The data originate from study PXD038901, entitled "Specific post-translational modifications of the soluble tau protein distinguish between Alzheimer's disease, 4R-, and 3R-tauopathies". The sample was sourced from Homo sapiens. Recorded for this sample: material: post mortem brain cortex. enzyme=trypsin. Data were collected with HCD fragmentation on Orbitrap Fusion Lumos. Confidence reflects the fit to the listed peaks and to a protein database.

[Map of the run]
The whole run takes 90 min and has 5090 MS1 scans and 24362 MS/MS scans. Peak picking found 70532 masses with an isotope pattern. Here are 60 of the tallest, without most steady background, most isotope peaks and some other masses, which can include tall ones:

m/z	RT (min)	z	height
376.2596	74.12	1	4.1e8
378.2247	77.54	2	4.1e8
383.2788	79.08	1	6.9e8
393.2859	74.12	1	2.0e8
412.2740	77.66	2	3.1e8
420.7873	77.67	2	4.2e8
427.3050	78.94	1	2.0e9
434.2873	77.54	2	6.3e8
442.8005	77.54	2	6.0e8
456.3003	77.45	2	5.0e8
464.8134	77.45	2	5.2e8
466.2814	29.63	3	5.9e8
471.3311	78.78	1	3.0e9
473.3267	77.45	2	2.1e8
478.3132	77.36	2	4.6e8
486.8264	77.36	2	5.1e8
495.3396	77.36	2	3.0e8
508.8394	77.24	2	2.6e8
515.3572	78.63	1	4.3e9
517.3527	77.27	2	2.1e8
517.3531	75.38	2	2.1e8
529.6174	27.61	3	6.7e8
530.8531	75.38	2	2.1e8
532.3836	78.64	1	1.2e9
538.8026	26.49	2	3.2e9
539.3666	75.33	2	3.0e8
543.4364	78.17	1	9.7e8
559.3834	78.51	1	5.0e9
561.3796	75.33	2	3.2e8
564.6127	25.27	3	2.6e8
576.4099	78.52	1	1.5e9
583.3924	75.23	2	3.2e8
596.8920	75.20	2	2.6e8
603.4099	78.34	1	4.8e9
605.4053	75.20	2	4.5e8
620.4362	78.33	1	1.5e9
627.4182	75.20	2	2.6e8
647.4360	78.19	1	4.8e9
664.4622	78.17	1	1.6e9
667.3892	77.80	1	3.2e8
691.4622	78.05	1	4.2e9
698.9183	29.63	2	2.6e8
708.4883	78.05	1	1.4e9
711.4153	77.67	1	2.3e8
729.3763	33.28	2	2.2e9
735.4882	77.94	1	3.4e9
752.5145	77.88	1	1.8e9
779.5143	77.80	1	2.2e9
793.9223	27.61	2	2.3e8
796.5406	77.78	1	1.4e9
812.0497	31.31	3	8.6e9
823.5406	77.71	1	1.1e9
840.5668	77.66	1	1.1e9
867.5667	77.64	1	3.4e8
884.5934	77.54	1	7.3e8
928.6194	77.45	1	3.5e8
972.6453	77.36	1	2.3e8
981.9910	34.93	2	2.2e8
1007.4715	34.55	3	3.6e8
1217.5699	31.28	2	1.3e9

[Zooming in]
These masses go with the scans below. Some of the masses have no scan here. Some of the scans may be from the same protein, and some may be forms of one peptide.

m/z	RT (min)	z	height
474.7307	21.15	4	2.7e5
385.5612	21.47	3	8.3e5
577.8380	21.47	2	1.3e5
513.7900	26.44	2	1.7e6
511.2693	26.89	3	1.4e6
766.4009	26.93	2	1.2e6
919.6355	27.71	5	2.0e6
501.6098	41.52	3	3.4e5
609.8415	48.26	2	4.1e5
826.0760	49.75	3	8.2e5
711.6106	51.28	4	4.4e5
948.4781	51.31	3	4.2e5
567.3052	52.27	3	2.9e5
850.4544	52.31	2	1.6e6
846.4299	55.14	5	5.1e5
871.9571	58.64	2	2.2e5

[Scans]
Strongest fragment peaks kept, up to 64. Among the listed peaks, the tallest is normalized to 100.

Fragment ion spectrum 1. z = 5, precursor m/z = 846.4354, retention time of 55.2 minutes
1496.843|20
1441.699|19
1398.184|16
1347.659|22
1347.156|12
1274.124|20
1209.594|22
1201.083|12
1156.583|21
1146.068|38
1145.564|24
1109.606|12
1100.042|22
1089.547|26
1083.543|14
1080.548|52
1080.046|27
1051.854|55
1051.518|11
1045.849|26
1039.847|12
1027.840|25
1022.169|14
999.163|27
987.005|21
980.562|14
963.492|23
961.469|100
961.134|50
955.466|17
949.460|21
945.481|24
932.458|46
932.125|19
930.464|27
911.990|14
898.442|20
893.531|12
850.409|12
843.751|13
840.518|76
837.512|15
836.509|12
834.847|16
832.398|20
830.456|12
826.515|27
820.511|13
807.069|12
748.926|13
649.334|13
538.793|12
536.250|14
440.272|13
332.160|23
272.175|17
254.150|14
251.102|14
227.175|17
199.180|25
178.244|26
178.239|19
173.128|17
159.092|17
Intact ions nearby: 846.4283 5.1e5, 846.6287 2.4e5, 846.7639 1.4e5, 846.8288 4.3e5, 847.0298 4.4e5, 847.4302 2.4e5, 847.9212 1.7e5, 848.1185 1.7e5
Call: YSVWIGGSILASLSTFQQMWISKQEYDESGPSIVHRK
Est. probability: 0.90
Source protein: Actin, cytoplasmic 2 (ACTG1, P63261) (or a close relative)
Explained peaks:
y3	440.272
y7	836.509
y8	893.531
y9	980.562
y10	1109.606
y16^2	930.464
y17^2	987.005
y18^2	1080.046
y19^2	1145.564
y20^2	1209.594
y22^2	1347.156
y22^3	898.442
y23^3	932.125
y24^3	961.134
y26^3	1027.840
y27^3	1051.518
b2	251.102
b4	536.250
b5	649.334
b8	850.409
b9	963.492
y20-17^2	1201.083
b3-18	332.160
b8-18	832.398
b9-18	945.481
immonium W	159.092
y23^3 M+1	932.458
y24^3 M+1	961.469
y18^2 M+1	1080.548
y19^2 M+1	1146.068
y22^2 M+1	1347.659

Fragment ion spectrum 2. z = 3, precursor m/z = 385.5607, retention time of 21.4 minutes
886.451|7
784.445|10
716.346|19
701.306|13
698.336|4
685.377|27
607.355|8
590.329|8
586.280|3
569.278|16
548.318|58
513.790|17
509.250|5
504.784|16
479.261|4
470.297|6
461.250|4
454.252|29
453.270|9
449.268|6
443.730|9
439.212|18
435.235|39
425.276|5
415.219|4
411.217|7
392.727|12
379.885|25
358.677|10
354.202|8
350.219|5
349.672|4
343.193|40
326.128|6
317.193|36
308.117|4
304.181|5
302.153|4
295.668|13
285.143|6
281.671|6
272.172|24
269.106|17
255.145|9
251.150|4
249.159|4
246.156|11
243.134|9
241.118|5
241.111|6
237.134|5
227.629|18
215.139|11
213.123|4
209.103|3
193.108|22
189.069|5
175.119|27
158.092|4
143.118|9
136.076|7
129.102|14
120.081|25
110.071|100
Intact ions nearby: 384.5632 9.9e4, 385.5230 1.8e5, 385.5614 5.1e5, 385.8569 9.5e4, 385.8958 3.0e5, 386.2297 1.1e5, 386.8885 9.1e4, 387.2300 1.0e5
Call: KELVHLYPR
Est. probability: 0.99
Source protein: Serine--tRNA ligase, mitochondrial (SARS2, Q9NP81)
Explained peaks:
y1	175.119
y2	272.172
y3	435.235
y4	548.318
y5	685.377
y5^2	343.193
y6	784.445
y6^2	392.727
y7^2	449.268
y8^2	513.790
b4	470.297
b5	607.355
b5^2	304.181
y1-17	158.092
y2-17	255.145
y8-18^2	504.784
b2-17	241.118
b3-17	354.202
b4-17	453.270
b5-17	590.329
b5-17^2	295.668
parent-17^3	379.885
int EL-28	215.139
int VH	237.134
int EL	243.134
int HL	251.150
int LVH	350.219
int ELVH	479.261
immonium H	110.071
immonium Y	136.076
Probable co-eluting peptide: HMGLFDHAAR (3+), giving y2 246.156, b2 269.106, y3 317.193, b3 326.128, b4 439.212, y4 454.252, y5 569.278, b5 586.280, b6 701.306, y6 716.346, y8 886.451

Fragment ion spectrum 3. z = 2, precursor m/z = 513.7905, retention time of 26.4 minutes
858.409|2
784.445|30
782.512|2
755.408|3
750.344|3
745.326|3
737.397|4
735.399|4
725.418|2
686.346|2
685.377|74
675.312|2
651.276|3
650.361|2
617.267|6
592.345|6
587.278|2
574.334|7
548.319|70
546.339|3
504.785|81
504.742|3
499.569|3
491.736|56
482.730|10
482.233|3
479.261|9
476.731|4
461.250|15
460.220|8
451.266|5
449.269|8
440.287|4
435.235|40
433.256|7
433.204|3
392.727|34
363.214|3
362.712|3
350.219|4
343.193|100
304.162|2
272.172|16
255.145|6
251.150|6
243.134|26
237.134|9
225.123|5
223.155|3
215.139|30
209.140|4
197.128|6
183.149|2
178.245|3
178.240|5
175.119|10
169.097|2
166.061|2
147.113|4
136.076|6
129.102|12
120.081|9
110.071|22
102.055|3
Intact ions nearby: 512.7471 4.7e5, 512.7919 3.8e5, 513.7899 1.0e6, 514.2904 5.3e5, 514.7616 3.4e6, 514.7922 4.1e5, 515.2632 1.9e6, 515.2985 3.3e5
Against scan 2, the neutral mass is about 128.09 Da lighter. The peaks in common include scan 2's y2, y3, y4, y5, y5^2, y6, y6^2 and y7^2. Shifted by that mass: scan 2's b5 to 479.261 (b4 here).
Call: ELVHLYPR
Est. probability: 0.99
Source protein: Serine--tRNA ligase, mitochondrial (SARS2, Q9NP81)
Explained peaks:
y1	175.119
y2	272.172
y3	435.235
y4	548.319
y5	685.377
y5^2	343.193
y6	784.445
y6^2	392.727
y7^2	449.269
b2	243.134
b4	479.261
b5	592.345
b6	755.408
y2-17	255.145
b2-18	225.123
b4-18	461.250
b5-18	574.334
b6-18	737.397
a1	102.055
a2	215.139
a4	451.266
parent-18^2	504.785
int VH-28	209.140
int HL-28	223.155
int VH	237.134
int HL	251.150
int LVH	350.219
immonium H	110.071
immonium Y	136.076

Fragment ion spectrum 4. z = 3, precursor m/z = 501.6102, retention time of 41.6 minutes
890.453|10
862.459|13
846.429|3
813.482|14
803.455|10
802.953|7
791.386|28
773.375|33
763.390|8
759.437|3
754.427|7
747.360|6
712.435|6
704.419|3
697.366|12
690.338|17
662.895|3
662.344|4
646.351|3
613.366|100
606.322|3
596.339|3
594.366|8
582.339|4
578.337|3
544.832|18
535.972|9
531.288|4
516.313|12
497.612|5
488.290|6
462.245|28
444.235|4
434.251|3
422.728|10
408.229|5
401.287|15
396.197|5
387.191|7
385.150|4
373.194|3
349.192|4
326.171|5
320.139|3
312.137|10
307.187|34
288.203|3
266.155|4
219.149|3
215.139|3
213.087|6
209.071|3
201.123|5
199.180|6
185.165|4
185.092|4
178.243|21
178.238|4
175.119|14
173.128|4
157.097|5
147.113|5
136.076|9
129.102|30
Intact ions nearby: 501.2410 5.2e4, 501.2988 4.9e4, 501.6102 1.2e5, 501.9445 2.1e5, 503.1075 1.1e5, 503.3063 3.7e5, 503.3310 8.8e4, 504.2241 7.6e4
Call: RGFTPMTVPDLLR
Est. probability: 0.99
Source protein: Serine--tRNA ligase, mitochondrial (SARS2, Q9NP81)
Explained peaks:
y1	175.119
y2	288.203
y3	401.287
y4	516.313
y5	613.366
y5^2	307.187
y6	712.435
y7	813.482
b4	462.245
b6	690.338
b7	791.386
b7^2	396.197
b8	890.453
y5-17	596.339
b4-18	444.235
b7-18	773.375
b7-18^2	387.191
a4	434.251
a6	662.344
a7	763.390
a8	862.459
int TV-28	173.128
int PD-28	185.092
int TV	201.123
int PD	213.087
int PDL	326.171

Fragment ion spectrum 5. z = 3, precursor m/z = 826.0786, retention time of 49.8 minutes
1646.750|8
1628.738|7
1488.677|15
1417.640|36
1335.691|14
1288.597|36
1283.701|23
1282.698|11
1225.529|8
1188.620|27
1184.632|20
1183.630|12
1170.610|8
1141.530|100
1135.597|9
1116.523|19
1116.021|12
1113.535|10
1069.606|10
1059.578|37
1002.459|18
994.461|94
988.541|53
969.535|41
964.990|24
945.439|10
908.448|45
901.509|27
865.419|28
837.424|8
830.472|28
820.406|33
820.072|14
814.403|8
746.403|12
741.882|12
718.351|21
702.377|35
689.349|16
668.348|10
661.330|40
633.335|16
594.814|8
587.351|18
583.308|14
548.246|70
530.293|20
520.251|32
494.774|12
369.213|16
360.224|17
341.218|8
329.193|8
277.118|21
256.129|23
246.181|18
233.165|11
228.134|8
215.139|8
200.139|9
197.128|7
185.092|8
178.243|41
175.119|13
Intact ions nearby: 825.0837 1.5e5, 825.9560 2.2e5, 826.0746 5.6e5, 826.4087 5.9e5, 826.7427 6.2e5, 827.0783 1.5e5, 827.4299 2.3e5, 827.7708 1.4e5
Call: [-17.0265]-QLADHLGFEFFEASAKDNINVK
Est. probability: 0.99
Source protein: Ras-related protein Rab-3A (RAB3A, P20336)
Explained peaks:
y2	246.181
y3	360.224
y5	587.351
y6	702.377
y7	830.472
y8	901.509
y9	988.541
y9^2	494.774
y10	1059.578
y10^2	530.293
y11	1188.620
y11^2	594.814
y12	1335.691
y12^2	668.348
y13^2	741.882
y16^2	908.448
y17^2	964.990
b5	548.246
b6	661.330
b7	718.351
b8	865.419
b9	994.461
b10	1141.530
b11	1288.597
b12	1417.640
b13	1488.677
b15	1646.750
b17^2	945.439
b18^2	1002.459
b20^2	1116.021
y11-18	1170.610
b15-18	1628.738
a2	197.128
a5	520.251
a6	633.335
a8	837.424
a10	1113.535
parent-18^3	820.072
parent-17^3	820.406
int AK	200.139
int NI	228.134
int FE	277.118
b20^2 M+1	1116.523

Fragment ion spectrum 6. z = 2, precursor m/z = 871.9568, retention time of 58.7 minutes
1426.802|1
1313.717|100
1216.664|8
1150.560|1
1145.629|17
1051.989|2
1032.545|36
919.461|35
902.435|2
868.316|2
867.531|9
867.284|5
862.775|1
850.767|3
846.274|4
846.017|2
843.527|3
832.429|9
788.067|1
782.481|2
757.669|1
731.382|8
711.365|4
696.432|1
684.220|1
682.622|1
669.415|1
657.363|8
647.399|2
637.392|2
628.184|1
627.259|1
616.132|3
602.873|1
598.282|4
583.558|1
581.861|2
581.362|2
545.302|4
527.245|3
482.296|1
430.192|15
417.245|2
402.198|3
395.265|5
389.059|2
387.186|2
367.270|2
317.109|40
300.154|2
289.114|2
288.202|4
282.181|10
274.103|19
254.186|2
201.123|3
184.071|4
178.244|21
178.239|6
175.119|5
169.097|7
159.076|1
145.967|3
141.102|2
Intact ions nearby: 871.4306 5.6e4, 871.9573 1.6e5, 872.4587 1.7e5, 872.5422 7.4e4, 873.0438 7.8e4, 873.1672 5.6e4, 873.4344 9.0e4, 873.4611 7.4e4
Call: [+43.0058]-SADLPAIISTWQELR
Est. probability: 0.90
Source protein: Serine--tRNA ligase, mitochondrial (SARS2, Q9NP81)
Explained peaks:
y1	175.119
y2	288.202
y3	417.245
y4	545.302
y5	731.382
y6	832.429
y7	919.461
y8	1032.545
y9	1145.629
y10	1216.664
y11	1313.717
y11^2	657.363
y12	1426.802
b3	317.109
b4	430.192
b5	527.245
b6	598.282
b7	711.365
y7-17	902.435
b2-18	184.071
a3	289.114
a4	402.198
int PA-28	141.102
int PA	169.097
int IS	201.123
int LPA	282.181
int ADL	300.154
int LPAI	395.265
int PAIIS	482.296

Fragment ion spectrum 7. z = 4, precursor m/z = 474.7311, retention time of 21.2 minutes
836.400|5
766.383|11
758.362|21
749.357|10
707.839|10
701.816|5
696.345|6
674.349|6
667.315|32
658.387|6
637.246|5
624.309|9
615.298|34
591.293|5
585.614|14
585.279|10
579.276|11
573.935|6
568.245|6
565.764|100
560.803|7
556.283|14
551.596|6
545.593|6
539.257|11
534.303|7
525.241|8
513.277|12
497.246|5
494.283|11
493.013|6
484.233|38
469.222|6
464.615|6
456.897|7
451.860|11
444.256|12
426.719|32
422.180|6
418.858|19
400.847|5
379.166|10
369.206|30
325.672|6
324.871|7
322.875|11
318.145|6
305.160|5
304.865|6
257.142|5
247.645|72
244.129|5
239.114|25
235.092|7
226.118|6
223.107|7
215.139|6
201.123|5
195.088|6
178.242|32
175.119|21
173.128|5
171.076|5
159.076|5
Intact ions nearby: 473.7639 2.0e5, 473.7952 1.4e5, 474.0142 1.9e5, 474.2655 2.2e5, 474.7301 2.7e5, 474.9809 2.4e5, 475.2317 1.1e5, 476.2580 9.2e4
Call: [+43.0058]-VTHTGQVYDDKDYRR
Est. probability: 0.80
Competing matches: anything else, probability 0.20
Source protein: NADH dehydrogenase [ubiquinone] iron-sulfur protein 6, mitochondrial (NDUFS6, O75380), if the peptide is right
Explained peaks:
y1	175.119
y3	494.283
y3^2	247.645
y4^2	305.160
y5^2	369.206
y6^2	426.719
y7^2	484.233
y8^2	565.764
y9^2	615.298
y11^2	707.839
y12^2	758.362
y13^3	551.596
y14^3	585.279
b2	244.129
b5	539.257
b6	667.315
b7	766.383
b12^2	701.816
b2-18	226.118
b7-17	749.357
int TG	159.076
int TH	239.114
y14^3 M+1	585.614

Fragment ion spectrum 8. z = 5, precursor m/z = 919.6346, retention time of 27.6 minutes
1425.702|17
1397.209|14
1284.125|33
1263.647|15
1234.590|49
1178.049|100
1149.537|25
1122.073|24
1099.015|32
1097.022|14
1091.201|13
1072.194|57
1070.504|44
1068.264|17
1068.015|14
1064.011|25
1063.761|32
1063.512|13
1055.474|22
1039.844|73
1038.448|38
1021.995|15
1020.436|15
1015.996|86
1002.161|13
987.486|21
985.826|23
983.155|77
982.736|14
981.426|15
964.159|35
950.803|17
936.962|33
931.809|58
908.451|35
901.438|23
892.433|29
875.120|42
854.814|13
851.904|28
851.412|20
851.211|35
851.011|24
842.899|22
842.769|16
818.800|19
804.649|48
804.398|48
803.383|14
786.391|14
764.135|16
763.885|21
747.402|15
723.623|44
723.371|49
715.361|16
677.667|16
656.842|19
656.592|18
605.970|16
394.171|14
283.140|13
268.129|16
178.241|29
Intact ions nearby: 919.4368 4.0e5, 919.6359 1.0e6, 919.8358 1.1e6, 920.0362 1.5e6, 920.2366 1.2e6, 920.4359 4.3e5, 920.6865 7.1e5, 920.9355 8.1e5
Call: unassigned

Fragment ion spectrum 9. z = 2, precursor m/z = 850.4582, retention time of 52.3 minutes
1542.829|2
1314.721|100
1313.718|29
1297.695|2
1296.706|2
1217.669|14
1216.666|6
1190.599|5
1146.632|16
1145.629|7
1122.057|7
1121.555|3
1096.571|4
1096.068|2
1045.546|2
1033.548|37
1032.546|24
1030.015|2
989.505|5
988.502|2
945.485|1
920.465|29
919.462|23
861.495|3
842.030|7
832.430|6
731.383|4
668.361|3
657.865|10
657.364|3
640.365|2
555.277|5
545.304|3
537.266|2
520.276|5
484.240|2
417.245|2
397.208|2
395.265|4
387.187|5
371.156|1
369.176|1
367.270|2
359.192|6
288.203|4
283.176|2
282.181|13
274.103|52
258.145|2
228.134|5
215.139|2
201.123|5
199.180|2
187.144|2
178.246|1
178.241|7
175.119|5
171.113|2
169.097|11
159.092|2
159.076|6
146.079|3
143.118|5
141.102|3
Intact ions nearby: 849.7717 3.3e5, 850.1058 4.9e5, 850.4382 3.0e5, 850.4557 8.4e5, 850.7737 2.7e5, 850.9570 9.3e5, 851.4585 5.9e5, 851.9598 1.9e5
Compared with scan 6, the neutral mass is about 43.00 Da lighter. The peaks in common include that scan's y5, y6, y7, y8, y9, y10, y11 and y11^2. Shifted by that mass: scan 6's b3 to 274.103, b4 to 387.187, b5 to 484.240, b6 to 555.277, b7 to 668.361.
Call: SADLPAIISTWQELR
Est. probability: 0.99
Source protein: Serine--tRNA ligase, mitochondrial (SARS2, Q9NP81)
Explained peaks:
y1	175.119
y2	288.203
y3	417.245
y4	545.304
y5	731.383
y6	832.430
y7	919.462
y8	1032.546
y9	1145.629
y10	1216.666
y11	1313.718
y11^2	657.364
b2	159.076
b3	274.103
b4	387.187
b5	484.240
b6	555.277
b7	668.361
b4-18	369.176
b6-18	537.266
a4	359.192
a7	640.365
int LPA	282.181
int LPAI	395.265
int ADLP	397.208
immonium W	159.092

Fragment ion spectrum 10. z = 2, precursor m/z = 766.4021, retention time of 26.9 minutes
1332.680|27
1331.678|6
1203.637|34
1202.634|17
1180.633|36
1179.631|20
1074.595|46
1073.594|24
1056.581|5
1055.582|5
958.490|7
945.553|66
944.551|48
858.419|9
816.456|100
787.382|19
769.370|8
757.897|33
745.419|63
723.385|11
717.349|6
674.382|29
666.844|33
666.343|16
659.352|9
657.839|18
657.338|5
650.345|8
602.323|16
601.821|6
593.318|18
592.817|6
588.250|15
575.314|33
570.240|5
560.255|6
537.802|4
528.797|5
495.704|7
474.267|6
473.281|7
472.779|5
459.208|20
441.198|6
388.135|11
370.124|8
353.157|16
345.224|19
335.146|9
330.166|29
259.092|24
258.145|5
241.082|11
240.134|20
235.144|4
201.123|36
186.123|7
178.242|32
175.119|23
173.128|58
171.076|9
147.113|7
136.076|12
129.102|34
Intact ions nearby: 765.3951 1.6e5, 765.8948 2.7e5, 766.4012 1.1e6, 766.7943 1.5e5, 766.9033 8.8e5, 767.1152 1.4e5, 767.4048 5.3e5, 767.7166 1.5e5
Call: SLEEEKAAVTEAVR
Est. probability: 0.99
Source protein: Serine--tRNA ligase, mitochondrial (SARS2, Q9NP81)
Explained peaks:
y1	175.119
y3	345.224
y4	474.267
y5	575.314
y6	674.382
y7	745.419
y8	816.456
y9	944.551
y9^2	472.779
y10	1073.594
y11	1202.634
y11^2	601.821
y12	1331.678
y12^2	666.343
b2	201.123
b3	330.166
b4	459.208
b5	588.250
b7	787.382
b8	858.419
y10-18	1055.582
y11-18^2	592.817
y12-18^2	657.338
b4-18	441.198
b5-18	570.240
b7-18	769.370
a2	173.128
a5	560.255
int EK-18	240.134
int EE-18	241.082
int EK	258.145
int EE	259.092
int EEE-18	370.124
int EEE	388.135
y10-18 M+1	1056.581

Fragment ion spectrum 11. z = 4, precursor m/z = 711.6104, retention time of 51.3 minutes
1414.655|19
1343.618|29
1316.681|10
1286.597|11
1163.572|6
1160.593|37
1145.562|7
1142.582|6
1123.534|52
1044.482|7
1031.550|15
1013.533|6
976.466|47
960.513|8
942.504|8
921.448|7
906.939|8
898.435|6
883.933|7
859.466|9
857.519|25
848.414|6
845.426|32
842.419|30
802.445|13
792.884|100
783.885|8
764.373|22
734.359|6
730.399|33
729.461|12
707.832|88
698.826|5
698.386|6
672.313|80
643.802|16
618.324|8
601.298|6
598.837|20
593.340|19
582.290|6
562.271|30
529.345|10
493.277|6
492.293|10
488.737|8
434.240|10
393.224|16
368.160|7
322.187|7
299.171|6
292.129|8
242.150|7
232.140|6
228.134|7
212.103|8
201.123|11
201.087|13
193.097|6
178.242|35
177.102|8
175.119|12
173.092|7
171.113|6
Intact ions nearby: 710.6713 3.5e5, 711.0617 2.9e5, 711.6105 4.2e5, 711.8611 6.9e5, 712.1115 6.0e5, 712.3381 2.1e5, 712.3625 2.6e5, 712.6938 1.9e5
Call: FKDLNLAGTAEVGLAGYFMDHTVAFR
Est. probability: 0.99
Source protein: Serine--tRNA ligase, mitochondrial (SARS2, Q9NP81)
Explained peaks:
y1	175.119
y2	322.187
y3	393.224
y4	492.293
y5	593.340
y6	730.399
y7	845.426
y8	976.466
y8^2	488.737
y9	1123.534
y9^2	562.271
y10	1286.597
y10^2	643.802
y11	1343.618
y11^2	672.313
y12	1414.655
y12^2	707.832
y13^2	764.373
y14^2	792.884
y15^2	842.419
y16^2	906.939
b5	618.324
b7	802.445
b8	859.466
b9	960.513
b10	1031.550
b11	1160.593
b13	1316.681
y12-18^2	698.826
y14-18^2	783.885
b5-17	601.298
b9-18	942.504
b10-18	1013.533
b11-18	1142.582
int GL	171.113
int TA	173.092
int AE	201.087
int TV	201.123
int LN	228.134
int LAG	242.150
int AGY	292.129
int NLA	299.171
int GYF	368.160

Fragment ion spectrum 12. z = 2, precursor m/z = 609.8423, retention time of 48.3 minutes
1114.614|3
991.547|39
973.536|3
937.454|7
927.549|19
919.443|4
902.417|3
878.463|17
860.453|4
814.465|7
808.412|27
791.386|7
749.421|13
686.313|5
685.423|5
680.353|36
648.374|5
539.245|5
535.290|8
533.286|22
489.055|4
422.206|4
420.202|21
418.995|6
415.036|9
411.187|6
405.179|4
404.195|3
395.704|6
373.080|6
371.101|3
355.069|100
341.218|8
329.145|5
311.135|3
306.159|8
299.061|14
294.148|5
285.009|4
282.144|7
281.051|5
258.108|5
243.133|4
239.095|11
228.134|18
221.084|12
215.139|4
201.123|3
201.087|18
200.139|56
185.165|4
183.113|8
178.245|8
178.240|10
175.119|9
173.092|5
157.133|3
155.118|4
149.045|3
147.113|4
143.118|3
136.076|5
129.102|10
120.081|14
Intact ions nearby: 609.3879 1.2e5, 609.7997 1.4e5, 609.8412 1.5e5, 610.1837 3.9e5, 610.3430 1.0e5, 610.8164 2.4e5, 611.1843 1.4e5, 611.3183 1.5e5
Call: NILETLLQM[+15.9949]K
Est. probability: 0.99
Source protein: Small ribosomal subunit protein mS35 (MRPS35, P82673)
Explained peaks:
y1	147.113
y2	294.148
y3	422.206
y4	535.290
y5	648.374
y6	749.421
y7	878.463
y8	991.547
b2	228.134
b3	341.218
y1-18	129.102
y3-18	404.195
y3-17	405.179
y6-64	685.423
y7-64	814.465
y7-18	860.453
y8-64	927.549
y8-18	973.536
a2	200.139

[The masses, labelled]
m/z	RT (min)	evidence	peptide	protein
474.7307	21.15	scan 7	[+43.0058]-VTHTGQVYDDKDYRR (uncertain)	NDUFS6, if the peptide is right
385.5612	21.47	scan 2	KELVHLYPR	SARS2
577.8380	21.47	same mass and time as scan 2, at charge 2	KELVHLYPR	SARS2
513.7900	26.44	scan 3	ELVHLYPR	SARS2
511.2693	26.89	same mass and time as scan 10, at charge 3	SLEEEKAAVTEAVR	SARS2
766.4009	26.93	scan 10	SLEEEKAAVTEAVR	SARS2
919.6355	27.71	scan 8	unassigned	-
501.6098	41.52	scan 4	RGFTPMTVPDLLR	SARS2
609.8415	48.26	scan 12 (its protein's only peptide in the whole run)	NILETLLQM[+15.9949]K	MRPS35 (rests on one peptide)
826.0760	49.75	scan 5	[-17.0265]-QLADHLGFEFFEASAKDNINVK	RAB3A
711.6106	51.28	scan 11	FKDLNLAGTAEVGLAGYFMDHTVAFR	SARS2
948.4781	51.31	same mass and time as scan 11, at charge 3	FKDLNLAGTAEVGLAGYFMDHTVAFR	SARS2
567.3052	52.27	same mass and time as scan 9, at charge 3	SADLPAIISTWQELR	SARS2
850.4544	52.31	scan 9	SADLPAIISTWQELR	SARS2
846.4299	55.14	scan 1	YSVWIGGSILASLSTFQQMWISKQEYDESGPSIVHRK	ACTG1 (or a close relative)
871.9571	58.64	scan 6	[+43.0058]-SADLPAIISTWQELR	SARS2

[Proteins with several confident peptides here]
- Scans 2, 3, 4, 6, 9, 10 and 11: 6 peptides of Serine--tRNA ligase, mitochondrial (SARS2, Q9NP81). These scans cover residues 83-97, 105-118, 147-155, 253-265 and 291-316 of its 518 residues.